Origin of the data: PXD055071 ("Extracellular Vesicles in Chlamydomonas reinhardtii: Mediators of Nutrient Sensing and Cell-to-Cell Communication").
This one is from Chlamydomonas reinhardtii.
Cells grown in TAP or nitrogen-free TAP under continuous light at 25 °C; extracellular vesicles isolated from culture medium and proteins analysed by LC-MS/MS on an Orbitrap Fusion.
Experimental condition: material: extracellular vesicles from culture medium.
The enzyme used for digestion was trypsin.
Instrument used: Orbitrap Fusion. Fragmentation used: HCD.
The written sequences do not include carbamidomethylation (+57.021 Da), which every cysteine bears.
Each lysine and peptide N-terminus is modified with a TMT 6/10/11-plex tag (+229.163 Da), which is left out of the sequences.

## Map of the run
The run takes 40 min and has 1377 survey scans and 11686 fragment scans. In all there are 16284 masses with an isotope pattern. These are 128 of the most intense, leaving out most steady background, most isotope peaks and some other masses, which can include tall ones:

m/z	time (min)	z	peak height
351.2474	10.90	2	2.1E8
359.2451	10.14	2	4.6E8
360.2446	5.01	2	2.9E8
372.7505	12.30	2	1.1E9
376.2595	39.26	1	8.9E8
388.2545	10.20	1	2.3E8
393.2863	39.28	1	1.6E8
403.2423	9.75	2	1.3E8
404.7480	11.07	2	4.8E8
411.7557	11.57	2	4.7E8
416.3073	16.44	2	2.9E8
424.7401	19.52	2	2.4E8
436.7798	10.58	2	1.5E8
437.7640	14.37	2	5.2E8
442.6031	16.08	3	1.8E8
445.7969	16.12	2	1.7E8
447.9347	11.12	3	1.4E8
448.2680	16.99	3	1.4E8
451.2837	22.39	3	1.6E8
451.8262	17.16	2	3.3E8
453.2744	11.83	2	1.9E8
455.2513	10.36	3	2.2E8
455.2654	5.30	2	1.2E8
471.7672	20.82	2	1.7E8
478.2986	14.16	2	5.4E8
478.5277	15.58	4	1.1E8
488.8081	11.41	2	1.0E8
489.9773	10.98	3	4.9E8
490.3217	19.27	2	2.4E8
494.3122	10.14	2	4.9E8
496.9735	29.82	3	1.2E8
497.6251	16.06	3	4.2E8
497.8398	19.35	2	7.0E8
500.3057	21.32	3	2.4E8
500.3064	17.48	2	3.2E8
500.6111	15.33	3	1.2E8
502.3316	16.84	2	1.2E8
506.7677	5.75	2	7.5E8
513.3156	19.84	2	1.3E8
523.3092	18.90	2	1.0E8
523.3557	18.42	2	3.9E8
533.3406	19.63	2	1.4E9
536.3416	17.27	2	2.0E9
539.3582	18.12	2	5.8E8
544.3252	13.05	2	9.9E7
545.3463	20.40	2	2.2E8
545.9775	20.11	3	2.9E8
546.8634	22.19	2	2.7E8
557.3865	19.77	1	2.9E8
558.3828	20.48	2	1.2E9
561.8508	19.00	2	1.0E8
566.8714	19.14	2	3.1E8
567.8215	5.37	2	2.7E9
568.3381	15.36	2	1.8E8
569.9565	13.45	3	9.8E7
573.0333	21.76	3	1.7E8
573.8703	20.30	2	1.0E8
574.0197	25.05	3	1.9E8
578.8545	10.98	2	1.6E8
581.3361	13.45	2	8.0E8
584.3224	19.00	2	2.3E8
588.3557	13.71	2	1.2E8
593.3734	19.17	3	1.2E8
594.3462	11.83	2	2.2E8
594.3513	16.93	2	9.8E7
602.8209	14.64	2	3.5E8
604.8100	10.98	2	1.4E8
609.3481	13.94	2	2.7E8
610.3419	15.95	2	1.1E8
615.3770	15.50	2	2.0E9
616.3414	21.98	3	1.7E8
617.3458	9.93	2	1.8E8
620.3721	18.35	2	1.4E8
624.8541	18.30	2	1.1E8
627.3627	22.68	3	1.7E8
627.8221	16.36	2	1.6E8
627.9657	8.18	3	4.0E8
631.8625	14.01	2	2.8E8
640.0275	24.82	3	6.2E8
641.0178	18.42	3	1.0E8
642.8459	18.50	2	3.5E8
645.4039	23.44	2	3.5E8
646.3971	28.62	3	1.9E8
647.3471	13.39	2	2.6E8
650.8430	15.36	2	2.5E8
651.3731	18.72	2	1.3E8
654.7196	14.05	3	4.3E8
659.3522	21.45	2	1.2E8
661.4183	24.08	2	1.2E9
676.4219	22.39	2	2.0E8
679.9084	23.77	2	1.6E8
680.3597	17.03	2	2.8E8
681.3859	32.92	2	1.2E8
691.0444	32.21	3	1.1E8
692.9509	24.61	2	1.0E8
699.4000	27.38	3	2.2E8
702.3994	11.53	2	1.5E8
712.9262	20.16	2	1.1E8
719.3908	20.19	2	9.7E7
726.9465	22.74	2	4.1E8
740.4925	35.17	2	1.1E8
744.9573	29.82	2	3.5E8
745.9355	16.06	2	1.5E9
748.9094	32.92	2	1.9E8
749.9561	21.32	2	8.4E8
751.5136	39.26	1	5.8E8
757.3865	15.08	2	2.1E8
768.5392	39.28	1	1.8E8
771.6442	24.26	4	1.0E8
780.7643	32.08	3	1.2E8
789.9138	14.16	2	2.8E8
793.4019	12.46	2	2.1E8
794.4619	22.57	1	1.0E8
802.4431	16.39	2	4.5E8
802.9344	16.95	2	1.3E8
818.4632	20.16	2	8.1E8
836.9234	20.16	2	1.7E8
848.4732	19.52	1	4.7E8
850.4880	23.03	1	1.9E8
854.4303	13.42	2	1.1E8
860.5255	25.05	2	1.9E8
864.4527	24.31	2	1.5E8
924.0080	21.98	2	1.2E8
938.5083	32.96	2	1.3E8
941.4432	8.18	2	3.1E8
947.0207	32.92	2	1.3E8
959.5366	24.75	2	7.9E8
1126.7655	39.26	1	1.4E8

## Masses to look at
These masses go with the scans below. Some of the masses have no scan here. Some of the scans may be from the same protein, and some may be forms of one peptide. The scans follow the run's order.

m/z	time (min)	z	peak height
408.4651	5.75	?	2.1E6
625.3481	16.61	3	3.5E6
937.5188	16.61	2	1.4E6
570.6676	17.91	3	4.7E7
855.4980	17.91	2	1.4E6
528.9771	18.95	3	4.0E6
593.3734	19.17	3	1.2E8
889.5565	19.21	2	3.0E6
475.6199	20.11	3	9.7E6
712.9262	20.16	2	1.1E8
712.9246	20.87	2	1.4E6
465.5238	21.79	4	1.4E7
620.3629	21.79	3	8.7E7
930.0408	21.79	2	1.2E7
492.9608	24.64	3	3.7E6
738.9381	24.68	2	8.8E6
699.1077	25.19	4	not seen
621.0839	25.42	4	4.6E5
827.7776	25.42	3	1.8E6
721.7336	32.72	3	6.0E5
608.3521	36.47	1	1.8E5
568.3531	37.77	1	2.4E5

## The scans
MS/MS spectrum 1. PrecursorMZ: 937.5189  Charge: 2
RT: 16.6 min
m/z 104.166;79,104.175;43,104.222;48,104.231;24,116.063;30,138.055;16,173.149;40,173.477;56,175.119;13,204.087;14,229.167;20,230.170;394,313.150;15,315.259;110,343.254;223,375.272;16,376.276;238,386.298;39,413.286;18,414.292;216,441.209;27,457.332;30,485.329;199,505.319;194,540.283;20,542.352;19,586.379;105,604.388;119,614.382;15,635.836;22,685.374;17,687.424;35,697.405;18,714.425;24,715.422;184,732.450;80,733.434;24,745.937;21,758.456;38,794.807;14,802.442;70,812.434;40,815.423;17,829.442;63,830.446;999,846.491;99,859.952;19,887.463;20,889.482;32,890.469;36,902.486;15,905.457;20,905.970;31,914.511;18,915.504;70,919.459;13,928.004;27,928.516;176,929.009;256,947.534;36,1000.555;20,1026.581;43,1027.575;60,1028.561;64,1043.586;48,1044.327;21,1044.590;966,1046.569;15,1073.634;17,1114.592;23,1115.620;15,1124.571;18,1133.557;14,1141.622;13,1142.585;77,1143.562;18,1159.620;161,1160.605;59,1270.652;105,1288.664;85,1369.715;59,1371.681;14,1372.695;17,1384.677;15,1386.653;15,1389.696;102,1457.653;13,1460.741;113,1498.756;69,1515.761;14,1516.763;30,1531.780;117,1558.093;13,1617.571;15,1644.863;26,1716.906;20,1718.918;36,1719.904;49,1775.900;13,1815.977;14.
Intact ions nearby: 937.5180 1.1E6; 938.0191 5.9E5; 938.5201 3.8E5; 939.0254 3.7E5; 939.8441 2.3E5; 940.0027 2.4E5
Match: LAATEDPTNQVEK (confident)
Protein: Fungal lipase-type domain-containing protein (CHLRE_09g390615v5, A0A2K3DE56)
Fragment assignments: 376.276 -> y1, 505.319 -> y2, 604.388 -> y3, 732.450 -> y4, 846.491 -> y5, 947.534 -> y6, 1044.590 -> y7, 1159.620 -> y8, 1288.664 -> y9, 1389.696 -> y10, 1460.741 -> y11, 1531.780 -> y12, 343.254 -> b1, 414.292 -> b2, 485.329 -> b3, 586.379 -> b4, 715.422 -> b5, 830.446 -> b6, 1028.561 -> b8, 1142.585 -> b9, 1270.652 -> b10, 1369.715 -> b11, 1498.756 -> b12, 714.425 -> y4-H2O, 1026.581 -> y7-H2O, 1027.575 -> y7-NH3, 1141.622 -> y8-H2O, 635.836 -> y9-H2O^2+, 1371.681 -> y10-H2O, 1372.695 -> y10-NH3, 697.405 -> b5-H2O, 812.434 -> b6-H2O, 1124.571 -> b9-H2O, 315.259 -> a1, 386.298 -> a2, 457.332 -> a3, 687.424 -> a5, 1000.555 -> a8, 1114.592 -> a9, 928.516 -> precursor-H2O^2+, 929.009 -> precursor-NH3^2+, 313.150 -> int PTN, 441.209 -> int PTNQ, 230.170 -> intact tag

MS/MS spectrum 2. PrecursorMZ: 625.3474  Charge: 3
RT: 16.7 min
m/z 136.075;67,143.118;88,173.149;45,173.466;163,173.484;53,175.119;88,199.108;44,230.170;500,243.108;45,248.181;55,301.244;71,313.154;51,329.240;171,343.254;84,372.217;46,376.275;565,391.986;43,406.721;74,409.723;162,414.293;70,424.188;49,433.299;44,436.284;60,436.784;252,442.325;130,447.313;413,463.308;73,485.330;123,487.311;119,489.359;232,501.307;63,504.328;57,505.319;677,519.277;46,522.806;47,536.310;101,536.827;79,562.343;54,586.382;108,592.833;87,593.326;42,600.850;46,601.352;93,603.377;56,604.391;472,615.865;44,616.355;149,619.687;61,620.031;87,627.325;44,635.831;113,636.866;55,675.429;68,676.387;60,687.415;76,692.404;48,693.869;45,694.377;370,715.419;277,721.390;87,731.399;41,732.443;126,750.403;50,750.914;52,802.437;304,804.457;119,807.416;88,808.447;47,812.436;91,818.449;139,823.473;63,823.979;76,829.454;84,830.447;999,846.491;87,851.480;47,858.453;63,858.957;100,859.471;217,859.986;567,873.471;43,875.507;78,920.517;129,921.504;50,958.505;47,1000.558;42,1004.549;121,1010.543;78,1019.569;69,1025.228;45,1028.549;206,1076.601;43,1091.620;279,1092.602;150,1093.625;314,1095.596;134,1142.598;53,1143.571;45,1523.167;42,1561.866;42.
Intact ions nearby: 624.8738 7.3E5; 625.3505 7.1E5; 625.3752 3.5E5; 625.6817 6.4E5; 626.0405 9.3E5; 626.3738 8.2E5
Same neutral mass as scan 1, in a different charge state and at about the same time. Recurring here: scan 1's b6, b8, b9, y1, y2, y3, y4 and y5.
Match: LAATEDPTNQVEK (confident)
Protein: Fungal lipase-type domain-containing protein (CHLRE_09g390615v5, A0A2K3DE56)
Fragment assignments: 376.275 -> y1, 505.319 -> y2, 604.391 -> y3, 732.443 -> y4, 846.491 -> y5, 522.806 -> y7^2+, 343.254 -> b1, 414.293 -> b2, 485.330 -> b3, 586.382 -> b4, 715.419 -> b5, 830.447 -> b6, 1028.549 -> b8, 1142.598 -> b9, 487.311 -> y2-H2O, 829.454 -> y5-NH3, 635.831 -> y9-H2O^2+, 812.436 -> b6-H2O, 1010.543 -> b8-H2O, 1000.558 -> a8, 313.154 -> int PTN, 230.170 -> intact tag

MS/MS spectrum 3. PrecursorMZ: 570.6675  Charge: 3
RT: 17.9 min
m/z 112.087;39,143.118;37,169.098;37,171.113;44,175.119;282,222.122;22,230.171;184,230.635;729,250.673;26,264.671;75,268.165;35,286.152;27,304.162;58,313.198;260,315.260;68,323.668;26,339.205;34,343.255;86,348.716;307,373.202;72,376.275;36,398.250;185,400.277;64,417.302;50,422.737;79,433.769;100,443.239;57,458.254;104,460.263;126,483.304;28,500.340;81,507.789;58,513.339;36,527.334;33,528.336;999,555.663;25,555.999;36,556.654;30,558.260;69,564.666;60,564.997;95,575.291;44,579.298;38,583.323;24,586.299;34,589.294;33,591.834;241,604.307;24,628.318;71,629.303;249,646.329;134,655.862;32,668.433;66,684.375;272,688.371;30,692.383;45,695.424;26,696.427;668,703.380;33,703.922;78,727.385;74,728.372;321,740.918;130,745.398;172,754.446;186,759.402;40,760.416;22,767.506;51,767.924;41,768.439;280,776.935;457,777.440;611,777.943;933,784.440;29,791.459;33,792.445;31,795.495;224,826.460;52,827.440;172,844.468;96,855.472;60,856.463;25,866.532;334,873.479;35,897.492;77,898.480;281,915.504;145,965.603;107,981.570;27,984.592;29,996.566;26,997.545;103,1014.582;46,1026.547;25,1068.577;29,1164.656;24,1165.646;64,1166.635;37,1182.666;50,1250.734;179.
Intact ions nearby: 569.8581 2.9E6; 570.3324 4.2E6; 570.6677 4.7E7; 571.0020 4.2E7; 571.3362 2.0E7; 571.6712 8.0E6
Match: LGQPAVAVVADRER (confident)
Protein: Fungal lipase-type domain-containing protein (CHLRE_09g390615v5, A0A2K3DE56)
Fragment assignments: 175.119 -> y1, 304.162 -> y2, 460.263 -> y3, 230.635 -> y3^2+, 575.291 -> y4, 646.329 -> y5, 323.668 -> y5^2+, 745.398 -> y6, 373.202 -> y6^2+, 844.468 -> y7, 422.737 -> y7^2+, 915.504 -> y8, 458.254 -> y8^2+, 507.789 -> y9^2+, 1182.666 -> y11, 591.834 -> y11^2+, 655.862 -> y12^2+, 684.375 -> y13^2+, 343.255 -> b1, 400.277 -> b2, 528.336 -> b3, 696.427 -> b5, 795.495 -> b6, 866.532 -> b7, 965.603 -> b8, 1250.734 -> b11, 703.922 -> b12^2+, 768.439 -> b13^2+, 286.152 -> y2-H2O, 443.239 -> y3-NH3, 222.122 -> y3-NH3^2+, 558.260 -> y4-NH3, 628.318 -> y5-H2O, 629.303 -> y5-NH3, 727.385 -> y6-H2O, 728.372 -> y6-NH3, 826.460 -> y7-H2O, 827.440 -> y7-NH3, 897.492 -> y8-H2O, 898.480 -> y8-NH3, 996.566 -> y9-H2O, 997.545 -> y9-NH3, 1068.577 -> y10-NH3, 1164.656 -> y11-H2O, 583.323 -> y11-NH3^2+, 315.260 -> a1, 500.340 -> a3, 668.433 -> a5, 564.666 -> precursor-H2O^3+, 564.997 -> precursor-NH3^3+, 143.118 -> int AV-CO, 169.098 -> int PA, 171.113 -> int AV, 268.165 -> int PAV, 339.205 -> int PAVA, 112.087 -> imm(R-NH3), 230.171 -> intact tag

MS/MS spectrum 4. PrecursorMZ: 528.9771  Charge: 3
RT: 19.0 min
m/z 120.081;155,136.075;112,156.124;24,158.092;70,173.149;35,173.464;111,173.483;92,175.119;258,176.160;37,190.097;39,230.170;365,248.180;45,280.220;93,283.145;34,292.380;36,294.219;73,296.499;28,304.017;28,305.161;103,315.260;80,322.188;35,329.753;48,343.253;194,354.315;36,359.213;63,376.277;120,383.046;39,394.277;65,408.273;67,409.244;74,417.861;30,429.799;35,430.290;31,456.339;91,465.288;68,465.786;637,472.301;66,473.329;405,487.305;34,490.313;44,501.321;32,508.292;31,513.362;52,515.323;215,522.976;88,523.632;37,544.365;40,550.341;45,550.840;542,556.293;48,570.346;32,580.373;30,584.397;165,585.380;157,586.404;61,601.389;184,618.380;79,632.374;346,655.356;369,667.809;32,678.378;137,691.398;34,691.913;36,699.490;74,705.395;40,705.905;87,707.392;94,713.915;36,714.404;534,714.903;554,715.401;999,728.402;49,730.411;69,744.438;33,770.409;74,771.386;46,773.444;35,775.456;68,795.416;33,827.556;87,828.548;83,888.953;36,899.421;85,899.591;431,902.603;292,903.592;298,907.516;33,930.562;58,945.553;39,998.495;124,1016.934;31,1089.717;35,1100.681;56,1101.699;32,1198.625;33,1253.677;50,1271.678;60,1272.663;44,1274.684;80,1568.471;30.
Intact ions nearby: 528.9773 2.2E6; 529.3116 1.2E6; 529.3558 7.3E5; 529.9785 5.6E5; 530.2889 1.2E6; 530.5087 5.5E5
Match: KVEDVAYFR (confident)
Protein: Fungal lipase-type domain-containing protein (CHLRE_09g390615v5, A0A2K3DE56)
Fragment assignments: 175.119 -> y1, 322.188 -> y2, 556.293 -> y4, 655.356 -> y5, 899.421 -> y7, 998.495 -> y8, 294.219 -> b1^2+, 408.273 -> b3^2+, 930.562 -> b4, 465.786 -> b4^2+, 515.323 -> b5^2+, 1100.681 -> b6, 550.840 -> b6^2+, 632.374 -> b7^2+, 705.905 -> b8^2+, 158.092 -> y1-NH3, 305.161 -> y2-NH3, 522.976 -> precursor-H2O^3+, 120.081 -> imm(F), 136.075 -> imm(Y), 230.170 -> intact tag

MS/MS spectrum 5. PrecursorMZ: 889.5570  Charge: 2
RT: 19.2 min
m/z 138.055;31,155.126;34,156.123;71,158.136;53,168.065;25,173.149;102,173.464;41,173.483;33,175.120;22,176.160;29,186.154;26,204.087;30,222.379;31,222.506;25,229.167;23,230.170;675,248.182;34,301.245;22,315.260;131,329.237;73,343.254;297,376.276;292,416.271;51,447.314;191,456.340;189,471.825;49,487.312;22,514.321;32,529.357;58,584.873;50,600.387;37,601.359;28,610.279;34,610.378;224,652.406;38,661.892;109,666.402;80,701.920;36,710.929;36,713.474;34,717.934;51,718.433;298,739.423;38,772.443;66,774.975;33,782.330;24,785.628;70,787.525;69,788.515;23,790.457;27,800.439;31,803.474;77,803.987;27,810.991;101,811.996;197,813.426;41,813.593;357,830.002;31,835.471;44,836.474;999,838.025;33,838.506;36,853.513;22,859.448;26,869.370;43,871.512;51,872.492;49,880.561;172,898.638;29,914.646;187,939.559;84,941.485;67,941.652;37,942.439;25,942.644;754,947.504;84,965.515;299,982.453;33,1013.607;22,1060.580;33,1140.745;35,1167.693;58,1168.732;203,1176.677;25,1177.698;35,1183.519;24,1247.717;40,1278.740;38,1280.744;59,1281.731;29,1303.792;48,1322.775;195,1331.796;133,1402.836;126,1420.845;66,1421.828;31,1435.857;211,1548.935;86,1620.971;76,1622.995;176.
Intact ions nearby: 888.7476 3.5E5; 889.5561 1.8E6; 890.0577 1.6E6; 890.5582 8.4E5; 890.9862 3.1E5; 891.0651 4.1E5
Match: IIKEPEYAK (confident)
Protein: Fungal lipase-type domain-containing protein (CHLRE_09g390615v5, A0A2K3DE56)
Fragment assignments: 376.276 -> y1, 447.314 -> y2, 610.378 -> y3, 739.423 -> y4, 836.474 -> y5, 965.515 -> y6, 1322.775 -> y7, 661.892 -> y7^2+, 1435.857 -> y8, 718.433 -> y8^2+, 343.254 -> b1, 456.340 -> b2, 813.593 -> b3, 942.644 -> b4, 471.825 -> b4^2+, 1168.732 -> b6, 584.873 -> b6^2+, 1331.796 -> b7, 666.402 -> b7^2+, 1402.836 -> b8, 701.920 -> b8^2+, 947.504 -> y6-H2O, 315.260 -> a1, 914.646 -> a4, 1140.745 -> a6, 880.561 -> precursor-H2O^2+, 487.312 -> int KE, 230.170 -> intact tag

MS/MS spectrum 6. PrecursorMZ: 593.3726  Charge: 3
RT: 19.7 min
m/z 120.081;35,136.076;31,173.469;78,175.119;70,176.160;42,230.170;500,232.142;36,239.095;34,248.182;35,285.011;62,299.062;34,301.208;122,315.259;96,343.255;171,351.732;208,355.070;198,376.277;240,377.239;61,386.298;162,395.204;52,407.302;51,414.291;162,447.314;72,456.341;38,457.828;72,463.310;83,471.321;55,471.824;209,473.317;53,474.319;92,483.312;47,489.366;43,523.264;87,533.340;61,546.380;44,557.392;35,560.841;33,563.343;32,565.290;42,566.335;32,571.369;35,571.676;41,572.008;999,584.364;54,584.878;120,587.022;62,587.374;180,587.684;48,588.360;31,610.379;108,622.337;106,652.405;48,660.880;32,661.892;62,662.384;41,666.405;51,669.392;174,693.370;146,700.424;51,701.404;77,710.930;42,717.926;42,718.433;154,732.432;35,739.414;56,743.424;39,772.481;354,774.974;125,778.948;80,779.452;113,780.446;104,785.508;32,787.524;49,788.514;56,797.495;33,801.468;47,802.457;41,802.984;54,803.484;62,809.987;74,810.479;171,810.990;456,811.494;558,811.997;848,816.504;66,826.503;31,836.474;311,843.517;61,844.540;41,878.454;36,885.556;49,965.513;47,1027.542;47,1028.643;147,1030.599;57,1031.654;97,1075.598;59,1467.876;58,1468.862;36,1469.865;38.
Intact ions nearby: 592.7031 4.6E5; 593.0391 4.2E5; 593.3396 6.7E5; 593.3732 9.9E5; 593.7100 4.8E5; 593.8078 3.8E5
The same neutral mass as scan 5, in a different charge state. Recurring here: that scan's y1, y2, y3, y4, y5, y6, y7^2+ and y8^2+.
Match: IIKEPEYAK (confident)
Protein: Fungal lipase-type domain-containing protein (CHLRE_09g390615v5, A0A2K3DE56)
Fragment assignments: 376.277 -> y1, 447.314 -> y2, 610.379 -> y3, 739.414 -> y4, 836.474 -> y5, 965.513 -> y6, 661.892 -> y7^2+, 718.433 -> y8^2+, 343.255 -> b1, 456.341 -> b2, 407.302 -> b3^2+, 471.824 -> b4^2+, 584.878 -> b6^2+, 666.405 -> b7^2+, 463.310 -> b4-NH3^2+, 315.259 -> a1, 587.374 -> precursor-H2O^3+, 136.076 -> imm(Y), 230.170 -> intact tag

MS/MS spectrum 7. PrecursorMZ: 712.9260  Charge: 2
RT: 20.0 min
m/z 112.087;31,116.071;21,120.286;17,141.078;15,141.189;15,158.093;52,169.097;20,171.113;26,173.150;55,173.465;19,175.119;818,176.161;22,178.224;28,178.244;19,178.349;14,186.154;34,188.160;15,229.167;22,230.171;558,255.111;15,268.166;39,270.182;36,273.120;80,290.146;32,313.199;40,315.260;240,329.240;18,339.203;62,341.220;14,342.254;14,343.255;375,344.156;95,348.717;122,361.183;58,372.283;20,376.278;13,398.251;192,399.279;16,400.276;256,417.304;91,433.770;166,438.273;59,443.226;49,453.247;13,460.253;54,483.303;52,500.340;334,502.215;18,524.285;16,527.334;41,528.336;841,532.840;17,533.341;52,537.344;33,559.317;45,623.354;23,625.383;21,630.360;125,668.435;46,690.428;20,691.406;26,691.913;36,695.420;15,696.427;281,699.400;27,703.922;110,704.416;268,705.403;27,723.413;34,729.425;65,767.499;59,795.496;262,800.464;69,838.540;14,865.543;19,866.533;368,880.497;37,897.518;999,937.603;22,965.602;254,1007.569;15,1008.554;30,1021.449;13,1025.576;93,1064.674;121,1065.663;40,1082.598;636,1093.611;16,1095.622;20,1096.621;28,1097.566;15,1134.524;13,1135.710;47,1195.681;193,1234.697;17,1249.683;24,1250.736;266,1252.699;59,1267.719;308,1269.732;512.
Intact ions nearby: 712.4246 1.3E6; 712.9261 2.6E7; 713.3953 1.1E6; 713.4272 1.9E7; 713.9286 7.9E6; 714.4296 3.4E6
Against scan 3, the neutral mass is about 285.14 Da lighter. Recurring here: scan 3's b2, b3, b5, b6, b7, b8, b11 and y1. Moved by the same mass: that scan's y4 to 290.146 (y2 here), y5 to 361.183 (y3 here), y6 to 460.253 (y4 here), y7 to 559.317 (y5 here), y8 to 630.360 (y6 here).
Match: LGQPAVAVVADR (confident)
Protein: Fungal lipase-type domain-containing protein (CHLRE_09g390615v5, A0A2K3DE56)
Fragment assignments: 175.119 -> y1, 290.146 -> y2, 361.183 -> y3, 460.253 -> y4, 559.317 -> y5, 630.360 -> y6, 729.425 -> y7, 800.464 -> y8, 897.518 -> y9, 1025.576 -> y10, 1082.598 -> y11, 343.255 -> b1, 400.276 -> b2, 528.336 -> b3, 625.383 -> b4, 696.427 -> b5, 795.496 -> b6, 866.533 -> b7, 965.602 -> b8, 1064.674 -> b9, 1135.710 -> b10, 1250.736 -> b11, 158.093 -> y1-NH3, 273.120 -> y2-NH3, 344.156 -> y3-NH3, 443.226 -> y4-NH3, 880.497 -> y9-NH3, 1007.569 -> y10-H2O, 1008.554 -> y10-NH3, 315.260 -> a1, 372.283 -> a2, 500.340 -> a3, 668.435 -> a5, 767.499 -> a6, 838.540 -> a7, 937.603 -> a8, 703.922 -> precursor-H2O^2+, 704.416 -> precursor-NH3^2+, 169.097 -> int PA, 171.113 -> int AV, 268.166 -> int PAV, 270.182 -> int VAV, 339.203 -> int PAVA, 341.220 -> int AVAV, 438.273 -> int PAVAV, 537.344 -> int PAVAVV, 112.087 -> imm(R-NH3), 230.171 -> intact tag

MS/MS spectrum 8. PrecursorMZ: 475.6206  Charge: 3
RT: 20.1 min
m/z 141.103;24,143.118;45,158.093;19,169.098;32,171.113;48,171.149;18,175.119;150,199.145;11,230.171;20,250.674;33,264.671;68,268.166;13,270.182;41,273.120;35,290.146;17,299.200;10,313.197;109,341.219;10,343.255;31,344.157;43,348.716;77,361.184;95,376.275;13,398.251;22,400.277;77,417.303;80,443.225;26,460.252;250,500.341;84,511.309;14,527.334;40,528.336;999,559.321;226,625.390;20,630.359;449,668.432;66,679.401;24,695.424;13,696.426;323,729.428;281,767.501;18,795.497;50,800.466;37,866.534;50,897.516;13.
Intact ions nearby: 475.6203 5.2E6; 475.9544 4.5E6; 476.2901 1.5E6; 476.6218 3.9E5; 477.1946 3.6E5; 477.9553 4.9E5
Same neutral mass as scan 7, in a different charge state and at about the same time. Shared peaks include that scan's y2, y3, y4, y5, y6, y7, y8 and y9.
Match: LGQPAVAVVADR (confident)
Protein: Fungal lipase-type domain-containing protein (CHLRE_09g390615v5, A0A2K3DE56)
Fragment assignments: 175.119 -> y1, 290.146 -> y2, 361.184 -> y3, 460.252 -> y4, 559.321 -> y5, 630.359 -> y6, 729.428 -> y7, 800.466 -> y8, 897.516 -> y9, 343.255 -> b1, 400.277 -> b2, 528.336 -> b3, 625.390 -> b4, 696.426 -> b5, 795.497 -> b6, 866.534 -> b7, 158.093 -> y1-NH3, 273.120 -> y2-NH3, 344.157 -> y3-NH3, 443.225 -> y4-NH3, 511.309 -> b3-NH3, 679.401 -> b5-NH3, 500.341 -> a3, 668.432 -> a5, 767.501 -> a6, 141.103 -> int PA-CO, 143.118 -> int AV-CO, 169.098 -> int PA, 171.113 -> int AV, 171.149 -> int VV-CO, 199.145 -> int VV, 268.166 -> int PAV, 270.182 -> int VAV, 341.219 -> int AVAV, 230.171 -> intact tag

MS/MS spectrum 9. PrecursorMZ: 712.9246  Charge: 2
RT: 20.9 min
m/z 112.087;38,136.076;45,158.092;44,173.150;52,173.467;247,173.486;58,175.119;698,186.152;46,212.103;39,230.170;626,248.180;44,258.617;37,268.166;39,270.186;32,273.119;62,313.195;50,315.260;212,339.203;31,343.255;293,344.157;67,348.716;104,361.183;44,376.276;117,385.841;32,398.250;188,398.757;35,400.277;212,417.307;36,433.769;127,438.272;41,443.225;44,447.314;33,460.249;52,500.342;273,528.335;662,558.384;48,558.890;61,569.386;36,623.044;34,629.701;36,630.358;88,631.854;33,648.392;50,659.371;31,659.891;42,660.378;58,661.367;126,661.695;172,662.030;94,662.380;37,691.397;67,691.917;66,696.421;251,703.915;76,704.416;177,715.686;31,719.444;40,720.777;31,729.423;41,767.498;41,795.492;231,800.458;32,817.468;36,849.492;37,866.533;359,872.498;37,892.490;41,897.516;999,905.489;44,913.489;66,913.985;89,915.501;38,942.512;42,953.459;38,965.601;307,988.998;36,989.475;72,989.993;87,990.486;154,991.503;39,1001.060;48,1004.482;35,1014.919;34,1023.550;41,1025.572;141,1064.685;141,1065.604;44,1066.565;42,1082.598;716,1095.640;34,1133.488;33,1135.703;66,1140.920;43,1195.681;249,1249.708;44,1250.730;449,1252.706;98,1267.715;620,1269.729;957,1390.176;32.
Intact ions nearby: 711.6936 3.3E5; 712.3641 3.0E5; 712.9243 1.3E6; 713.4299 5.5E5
Same precursor as scan 7. Recurring here: scan 7's y3, y4, y6, y7, y8, y9, y10 and y11.
Match: LGQPAVAVVADR (confident)
Protein: Fungal lipase-type domain-containing protein (CHLRE_09g390615v5, A0A2K3DE56)
Fragment assignments: 175.119 -> y1, 361.183 -> y3, 460.249 -> y4, 630.358 -> y6, 729.423 -> y7, 800.458 -> y8, 897.516 -> y9, 1025.572 -> y10, 1082.598 -> y11, 343.255 -> b1, 400.277 -> b2, 528.335 -> b3, 696.421 -> b5, 795.492 -> b6, 866.533 -> b7, 965.601 -> b8, 1135.703 -> b10, 1250.730 -> b11, 158.092 -> y1-NH3, 273.119 -> y2-NH3, 344.157 -> y3-NH3, 443.225 -> y4-NH3, 315.260 -> a1, 500.342 -> a3, 767.498 -> a6, 703.915 -> precursor-H2O^2+, 704.416 -> precursor-NH3^2+, 268.166 -> int PAV, 339.203 -> int PAVA, 438.272 -> int PAVAV, 112.087 -> imm(R-NH3), 230.170 -> intact tag

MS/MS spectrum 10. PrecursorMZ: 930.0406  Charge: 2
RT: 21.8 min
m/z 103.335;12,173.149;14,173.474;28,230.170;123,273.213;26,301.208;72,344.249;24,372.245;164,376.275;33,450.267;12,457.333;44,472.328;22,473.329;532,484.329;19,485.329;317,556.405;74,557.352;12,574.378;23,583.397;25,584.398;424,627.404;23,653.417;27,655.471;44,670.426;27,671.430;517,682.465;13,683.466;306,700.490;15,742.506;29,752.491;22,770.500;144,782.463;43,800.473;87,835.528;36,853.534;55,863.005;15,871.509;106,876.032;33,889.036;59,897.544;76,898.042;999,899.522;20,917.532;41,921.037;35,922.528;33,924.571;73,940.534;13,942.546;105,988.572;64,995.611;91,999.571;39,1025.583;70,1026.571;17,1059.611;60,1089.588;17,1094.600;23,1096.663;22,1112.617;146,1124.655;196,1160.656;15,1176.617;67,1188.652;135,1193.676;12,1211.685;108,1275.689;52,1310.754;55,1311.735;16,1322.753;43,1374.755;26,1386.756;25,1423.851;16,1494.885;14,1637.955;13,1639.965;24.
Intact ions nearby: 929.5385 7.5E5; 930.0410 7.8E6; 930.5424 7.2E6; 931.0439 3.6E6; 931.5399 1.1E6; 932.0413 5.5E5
Match: AALVVSM(ox)AAEPTPK (confident)
Protein: Fungal lipase-type domain-containing protein (CHLRE_09g390615v5, A0A2K3DE56)
Fragment assignments: 376.275 -> y1, 473.329 -> y2, 574.378 -> y3, 671.430 -> y4, 800.473 -> y5, 871.509 -> y6, 942.546 -> y7, 1089.588 -> y8, 1176.617 -> y9, 1275.689 -> y10, 1374.755 -> y11, 301.208 -> b1, 372.245 -> b2, 485.329 -> b3, 584.398 -> b4, 683.466 -> b5, 770.500 -> b6, 917.532 -> b7, 988.572 -> b8, 1059.611 -> b9, 1188.652 -> b10, 1386.756 -> b12, 557.352 -> y3-NH3, 653.417 -> y4-H2O, 782.463 -> y5-H2O, 1025.583 -> y8-CH4SO, 1112.617 -> y9-CH4SO, 1211.685 -> y10-CH4SO, 1310.754 -> y11-CH4SO, 1494.885 -> y13-CH4SO, 752.491 -> b6-H2O, 853.534 -> b7-CH4SO, 899.522 -> b7-H2O, 924.571 -> b8-CH4SO, 995.611 -> b9-CH4SO, 1124.655 -> b10-CH4SO, 1322.753 -> b12-CH4SO, 273.213 -> a1, 344.249 -> a2, 457.333 -> a3, 556.405 -> a4, 655.471 -> a5, 742.506 -> a6, 1160.656 -> a10, 898.042 -> precursor-CH4SO^2+, 921.037 -> precursor-H2O^2+, 230.170 -> intact tag

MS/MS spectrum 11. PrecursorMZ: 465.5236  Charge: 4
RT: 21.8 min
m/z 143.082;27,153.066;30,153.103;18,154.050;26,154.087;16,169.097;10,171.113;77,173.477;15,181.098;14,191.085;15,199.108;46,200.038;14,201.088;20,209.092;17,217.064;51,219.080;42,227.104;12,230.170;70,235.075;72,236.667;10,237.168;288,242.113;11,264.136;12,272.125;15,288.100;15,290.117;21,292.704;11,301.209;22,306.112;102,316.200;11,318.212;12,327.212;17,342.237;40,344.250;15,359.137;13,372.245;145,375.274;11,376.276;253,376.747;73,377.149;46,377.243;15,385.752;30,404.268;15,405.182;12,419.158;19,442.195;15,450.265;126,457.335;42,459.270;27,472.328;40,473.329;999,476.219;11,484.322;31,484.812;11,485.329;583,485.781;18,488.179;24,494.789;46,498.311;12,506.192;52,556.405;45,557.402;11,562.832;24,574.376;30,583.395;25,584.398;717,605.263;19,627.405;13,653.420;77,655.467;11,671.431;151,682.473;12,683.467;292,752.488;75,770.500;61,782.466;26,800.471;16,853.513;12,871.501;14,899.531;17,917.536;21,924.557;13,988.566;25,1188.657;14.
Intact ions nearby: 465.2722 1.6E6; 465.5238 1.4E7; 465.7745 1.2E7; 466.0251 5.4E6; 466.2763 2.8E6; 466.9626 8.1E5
The same neutral mass as scan 10, at another charge and at about the same time. The peaks in common include that scan's b8, b10, y1, y2, y3, y4, y5 and y6.
Match: AALVVSM(ox)AAEPTPK (confident)
Protein: Fungal lipase-type domain-containing protein (CHLRE_09g390615v5, A0A2K3DE56)
Fragment assignments: 376.276 -> y1, 473.329 -> y2, 237.168 -> y2^2+, 574.376 -> y3, 671.431 -> y4, 800.471 -> y5, 871.501 -> y6, 301.209 -> b1, 372.245 -> b2, 485.329 -> b3, 584.398 -> b4, 683.467 -> b5, 770.500 -> b6, 917.536 -> b7, 988.566 -> b8, 1188.657 -> b10, 653.420 -> y4-H2O, 327.212 -> y4-H2O^2+, 782.466 -> y5-H2O, 752.488 -> b6-H2O, 899.531 -> b7-H2O, 344.250 -> a2, 457.335 -> a3, 556.405 -> a4, 655.467 -> a5, 143.082 -> int AA, 171.113 -> int PT-CO, 181.098 -> int PT-H2O, 191.085 -> int M(ox)A-CO, 199.108 -> int PT, 201.088 -> int AE, 209.092 -> int EP-H2O, 217.064 -> int SM(ox)-H2O, 219.080 -> int M(ox)A, 227.104 -> int EP, 235.075 -> int SM(ox), 272.125 -> int AAE, 288.100 -> int SM(ox)A-H2O, 290.117 -> int M(ox)AA, 306.112 -> int SM(ox)A, 377.149 -> int SM(ox)AA, 405.182 -> int VSM(ox)A, 419.158 -> int M(ox)AAE, 230.170 -> intact tag

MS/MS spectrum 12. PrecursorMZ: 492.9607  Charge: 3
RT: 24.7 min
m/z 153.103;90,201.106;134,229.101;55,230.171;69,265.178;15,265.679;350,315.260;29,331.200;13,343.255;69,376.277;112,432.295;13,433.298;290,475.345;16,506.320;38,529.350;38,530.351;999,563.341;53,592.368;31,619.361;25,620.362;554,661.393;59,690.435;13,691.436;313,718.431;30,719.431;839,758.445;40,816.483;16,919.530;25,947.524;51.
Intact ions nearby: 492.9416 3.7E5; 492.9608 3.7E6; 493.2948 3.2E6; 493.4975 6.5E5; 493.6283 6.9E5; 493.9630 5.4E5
Match: IYGGVPMPGK (confident)
Protein: Fungal lipase-type domain-containing protein (CHLRE_09g390615v5, A0A2K3DE56)
Fragment assignments: 376.277 -> y1, 433.298 -> y2, 530.351 -> y3, 265.679 -> y3^2+, 661.393 -> y4, 331.200 -> y4^2+, 758.445 -> y5, 343.255 -> b1, 506.320 -> b2, 563.341 -> b3, 620.362 -> b4, 719.431 -> b5, 816.483 -> b6, 947.524 -> b7, 315.260 -> a1, 592.368 -> a4, 691.436 -> a5, 919.530 -> a7, 201.106 -> int PM-CO, 229.101 -> int PM, 230.171 -> intact tag

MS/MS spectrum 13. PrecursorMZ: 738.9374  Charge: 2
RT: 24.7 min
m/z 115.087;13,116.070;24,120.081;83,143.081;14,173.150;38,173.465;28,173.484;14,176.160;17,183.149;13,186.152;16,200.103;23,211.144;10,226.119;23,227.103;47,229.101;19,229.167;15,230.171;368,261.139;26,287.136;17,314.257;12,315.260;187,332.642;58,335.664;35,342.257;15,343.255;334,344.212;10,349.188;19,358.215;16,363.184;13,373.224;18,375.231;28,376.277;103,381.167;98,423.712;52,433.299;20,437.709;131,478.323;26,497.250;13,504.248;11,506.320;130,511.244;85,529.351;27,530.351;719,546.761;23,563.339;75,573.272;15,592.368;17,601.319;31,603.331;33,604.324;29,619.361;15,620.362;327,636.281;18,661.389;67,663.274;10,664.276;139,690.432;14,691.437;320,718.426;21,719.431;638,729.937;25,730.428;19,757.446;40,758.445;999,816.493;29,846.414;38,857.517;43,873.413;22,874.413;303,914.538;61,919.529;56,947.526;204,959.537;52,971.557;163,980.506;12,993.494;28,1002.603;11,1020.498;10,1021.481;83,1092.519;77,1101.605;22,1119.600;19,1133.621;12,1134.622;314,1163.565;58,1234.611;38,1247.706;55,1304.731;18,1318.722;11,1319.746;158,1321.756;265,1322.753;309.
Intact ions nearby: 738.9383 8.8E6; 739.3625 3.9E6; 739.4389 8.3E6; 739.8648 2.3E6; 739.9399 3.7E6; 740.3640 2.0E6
Same neutral mass as scan 12, in a different charge state and at about the same time. The peaks in common include scan 12's b4, b5, b7, y1, y2, y3, y4 and y5.
Match: IYGGVPMPGK (confident)
Protein: Fungal lipase-type domain-containing protein (CHLRE_09g390615v5, A0A2K3DE56)
Fragment assignments: 376.277 -> y1, 433.299 -> y2, 530.351 -> y3, 661.389 -> y4, 758.445 -> y5, 857.517 -> y6, 914.538 -> y7, 971.557 -> y8, 1134.622 -> y9, 343.255 -> b1, 506.320 -> b2, 563.339 -> b3, 620.362 -> b4, 719.431 -> b5, 947.526 -> b7, 1101.605 -> b9, 315.260 -> a1, 478.323 -> a2, 592.368 -> a4, 691.437 -> a5, 919.529 -> a7, 729.937 -> precursor-H2O^2+, 730.428 -> precursor-NH3^2+, 229.101 -> int PM, 230.171 -> intact tag
Probable co-eluting peptide: NCCPLFAAAQP (2+, m/z 739.36): 116.070 -> y1, 504.248 -> b2, 664.276 -> b3, 874.413 -> b5, 1021.481 -> b6, 1092.519 -> b7, 1163.565 -> b8

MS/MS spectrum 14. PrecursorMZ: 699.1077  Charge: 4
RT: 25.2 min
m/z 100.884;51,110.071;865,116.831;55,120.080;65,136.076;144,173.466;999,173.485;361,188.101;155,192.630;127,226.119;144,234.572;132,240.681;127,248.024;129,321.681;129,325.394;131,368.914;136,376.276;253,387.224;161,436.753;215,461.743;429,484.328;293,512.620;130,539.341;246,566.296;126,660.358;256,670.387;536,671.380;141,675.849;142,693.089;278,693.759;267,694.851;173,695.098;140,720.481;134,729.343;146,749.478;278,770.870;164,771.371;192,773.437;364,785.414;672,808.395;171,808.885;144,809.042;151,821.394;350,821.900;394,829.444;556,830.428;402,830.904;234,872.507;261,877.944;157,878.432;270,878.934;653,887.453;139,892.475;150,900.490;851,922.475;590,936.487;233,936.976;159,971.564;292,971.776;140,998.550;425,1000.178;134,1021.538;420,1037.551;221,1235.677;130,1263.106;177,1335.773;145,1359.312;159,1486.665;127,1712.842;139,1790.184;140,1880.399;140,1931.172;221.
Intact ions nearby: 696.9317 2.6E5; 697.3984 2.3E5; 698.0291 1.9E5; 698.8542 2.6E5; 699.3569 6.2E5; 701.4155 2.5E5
Match: ELVEEAHPYCTTIVHDADLVPR (confident)
Protein: Fungal lipase-type domain-containing protein (CHLRE_09g390615v5, A0A2K3DE56)
Fragment assignments: 484.328 -> y4, 670.387 -> y6, 785.414 -> y7, 922.475 -> y8, 461.743 -> y8^2+, 1021.538 -> y9, 1235.677 -> y11, 830.428 -> y14^2+, 878.934 -> y15^2+, 829.444 -> b5, 900.490 -> b6, 1037.551 -> b7, 729.343 -> b10^2+, 936.487 -> b14^2+, 808.395 -> b19^3+, 660.358 -> y12-NH3^2+, 821.900 -> y14-NH3^2+, 770.870 -> b11-H2O^2+, 821.394 -> b12-H2O^2+, 877.944 -> b13-H2O^2+, 694.851 -> precursor-NH3^4+, 110.071 -> imm(H), 136.076 -> imm(Y), 695.098 -> precursor-NH3^4+ iso1, 771.371 -> b11-H2O^2+ iso1

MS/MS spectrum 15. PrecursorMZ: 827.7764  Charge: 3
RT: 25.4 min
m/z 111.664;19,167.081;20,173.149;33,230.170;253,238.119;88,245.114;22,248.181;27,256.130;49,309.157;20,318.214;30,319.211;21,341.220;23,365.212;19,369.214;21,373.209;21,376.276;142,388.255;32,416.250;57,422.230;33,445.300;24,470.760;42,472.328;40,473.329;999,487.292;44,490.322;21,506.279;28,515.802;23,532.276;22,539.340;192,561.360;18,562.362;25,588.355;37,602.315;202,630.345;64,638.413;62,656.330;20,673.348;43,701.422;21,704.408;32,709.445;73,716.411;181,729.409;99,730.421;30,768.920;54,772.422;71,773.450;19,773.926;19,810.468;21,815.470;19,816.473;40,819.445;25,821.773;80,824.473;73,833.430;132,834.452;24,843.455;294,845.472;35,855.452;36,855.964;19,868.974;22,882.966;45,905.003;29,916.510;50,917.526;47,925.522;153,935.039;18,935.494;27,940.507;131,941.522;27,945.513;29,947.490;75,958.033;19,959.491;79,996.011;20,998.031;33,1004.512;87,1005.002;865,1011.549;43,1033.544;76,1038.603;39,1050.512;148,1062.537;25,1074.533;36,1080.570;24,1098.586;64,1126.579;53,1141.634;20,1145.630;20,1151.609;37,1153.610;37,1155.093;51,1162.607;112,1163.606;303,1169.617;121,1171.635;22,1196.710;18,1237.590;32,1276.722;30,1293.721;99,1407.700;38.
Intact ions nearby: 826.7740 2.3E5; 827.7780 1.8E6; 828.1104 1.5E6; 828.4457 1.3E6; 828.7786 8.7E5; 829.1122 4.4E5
Match: WADAVYDKEEVEDPK (confident)
Protein: Fungal lipase-type domain-containing protein (CHLRE_09g390615v5, A0A2K3DE56)
Fragment assignments: 376.276 -> y1, 473.329 -> y2, 588.355 -> y3, 816.473 -> y5, 945.513 -> y6, 716.411 -> y8^2+, 773.926 -> y9^2+, 855.452 -> y10^2+, 905.003 -> y11^2+, 940.507 -> y12^2+, 998.031 -> y13^2+, 1033.544 -> y14^2+, 416.250 -> b1, 487.292 -> b2, 602.315 -> b3, 673.348 -> b4, 772.422 -> b5, 935.494 -> b6, 1050.512 -> b7, 768.920 -> b9^2+, 833.430 -> b10^2+, 882.966 -> b11^2+, 947.490 -> b12^2+, 1005.002 -> b13^2+, 996.011 -> b13-H2O^2+, 388.255 -> a1, 821.773 -> precursor-H2O^3+, 230.170 -> intact tag

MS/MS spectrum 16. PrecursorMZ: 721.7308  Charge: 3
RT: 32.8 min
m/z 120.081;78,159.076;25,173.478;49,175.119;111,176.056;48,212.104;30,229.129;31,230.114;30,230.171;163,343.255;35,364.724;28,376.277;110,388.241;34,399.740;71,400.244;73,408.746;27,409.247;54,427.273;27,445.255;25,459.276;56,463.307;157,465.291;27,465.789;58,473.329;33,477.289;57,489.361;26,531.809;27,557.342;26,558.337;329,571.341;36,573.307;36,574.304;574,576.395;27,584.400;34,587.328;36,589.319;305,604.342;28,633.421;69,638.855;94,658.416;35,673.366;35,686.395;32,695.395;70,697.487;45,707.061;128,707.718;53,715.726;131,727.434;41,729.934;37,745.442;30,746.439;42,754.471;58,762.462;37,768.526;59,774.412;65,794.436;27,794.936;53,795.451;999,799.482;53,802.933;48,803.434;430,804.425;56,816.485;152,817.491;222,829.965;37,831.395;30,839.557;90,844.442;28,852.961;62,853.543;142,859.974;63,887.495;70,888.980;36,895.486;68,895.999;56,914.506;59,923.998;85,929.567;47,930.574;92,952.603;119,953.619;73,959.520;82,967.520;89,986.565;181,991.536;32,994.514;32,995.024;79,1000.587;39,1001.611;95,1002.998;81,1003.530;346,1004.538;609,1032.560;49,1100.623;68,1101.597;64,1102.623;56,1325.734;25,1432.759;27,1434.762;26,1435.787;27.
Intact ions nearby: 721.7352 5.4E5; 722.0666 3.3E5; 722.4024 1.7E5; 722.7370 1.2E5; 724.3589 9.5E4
Match: GTAN(deam)MKDVLTDLAGAAR (confident)
Protein: Fungal lipase-type domain-containing protein (CHLRE_09g390615v5, A0A2K3DE56)
Fragment assignments: 175.119 -> y1, 445.255 -> y5, 558.337 -> y6, 673.366 -> y7, 774.412 -> y8, 887.495 -> y9, 986.565 -> y10, 1101.597 -> y11, 729.934 -> y12^2+, 795.451 -> y13^2+, 852.961 -> y14^2+, 388.241 -> b2, 459.276 -> b3, 574.304 -> b4, 531.809 -> b6^2+, 589.319 -> b7^2+, 638.855 -> b8^2+, 695.395 -> b9^2+, 803.434 -> b11^2+, 859.974 -> b12^2+, 895.486 -> b13^2+, 923.998 -> b14^2+, 959.520 -> b15^2+, 229.129 -> y2-NH3, 844.442 -> y14-NH3^2+, 686.395 -> b9-H2O^2+, 794.436 -> b11-H2O^2+, 715.726 -> precursor-H2O^3+, 230.171 -> intact tag, 794.936 -> b11-H2O^2+ iso1

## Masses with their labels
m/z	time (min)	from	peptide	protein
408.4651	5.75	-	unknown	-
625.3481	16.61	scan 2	LAATEDPTNQVEK	Fungal lipase-type domain-containing protein (A0A2K3DE56)
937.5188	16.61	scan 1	LAATEDPTNQVEK	Fungal lipase-type domain-containing protein (A0A2K3DE56)
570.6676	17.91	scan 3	LGQPAVAVVADRER	Fungal lipase-type domain-containing protein (A0A2K3DE56)
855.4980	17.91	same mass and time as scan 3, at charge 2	LGQPAVAVVADRER	Fungal lipase-type domain-containing protein (A0A2K3DE56)
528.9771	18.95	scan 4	KVEDVAYFR	Fungal lipase-type domain-containing protein (A0A2K3DE56)
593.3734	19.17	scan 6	IIKEPEYAK	Fungal lipase-type domain-containing protein (A0A2K3DE56)
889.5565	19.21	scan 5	IIKEPEYAK	Fungal lipase-type domain-containing protein (A0A2K3DE56)
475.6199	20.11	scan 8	LGQPAVAVVADR	Fungal lipase-type domain-containing protein (A0A2K3DE56)
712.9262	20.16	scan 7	LGQPAVAVVADR	Fungal lipase-type domain-containing protein (A0A2K3DE56)
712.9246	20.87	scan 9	LGQPAVAVVADR	Fungal lipase-type domain-containing protein (A0A2K3DE56)
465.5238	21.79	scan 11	AALVVSM(ox)AAEPTPK	Fungal lipase-type domain-containing protein (A0A2K3DE56)
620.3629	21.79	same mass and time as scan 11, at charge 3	AALVVSM(ox)AAEPTPK	Fungal lipase-type domain-containing protein (A0A2K3DE56)
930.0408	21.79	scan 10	AALVVSM(ox)AAEPTPK	Fungal lipase-type domain-containing protein (A0A2K3DE56)
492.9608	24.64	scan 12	IYGGVPMPGK	Fungal lipase-type domain-containing protein (A0A2K3DE56)
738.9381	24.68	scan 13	IYGGVPMPGK	Fungal lipase-type domain-containing protein (A0A2K3DE56)
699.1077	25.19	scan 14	ELVEEAHPYCTTIVHDADLVPR	Fungal lipase-type domain-containing protein (A0A2K3DE56)
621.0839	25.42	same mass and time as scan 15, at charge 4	WADAVYDKEEVEDPK	Fungal lipase-type domain-containing protein (A0A2K3DE56)
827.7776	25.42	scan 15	WADAVYDKEEVEDPK	Fungal lipase-type domain-containing protein (A0A2K3DE56)
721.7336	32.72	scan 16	GTAN(deam)MKDVLTDLAGAAR	Fungal lipase-type domain-containing protein (A0A2K3DE56)
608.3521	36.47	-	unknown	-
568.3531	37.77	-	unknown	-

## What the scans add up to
- Scans 1, 2, 3, 4, 5, 6, 7, 8, 9, 10, 11, 12, 13, 14, 15 and 16: 10 peptides of Fungal lipase-type domain-containing protein (CHLRE_09g390615v5, A0A2K3DE56). These scans cover residues 44-52, 58-70, 134-162, 165-173, 178-191, 200-216, 283-292 and 314-335 of its 483 residues.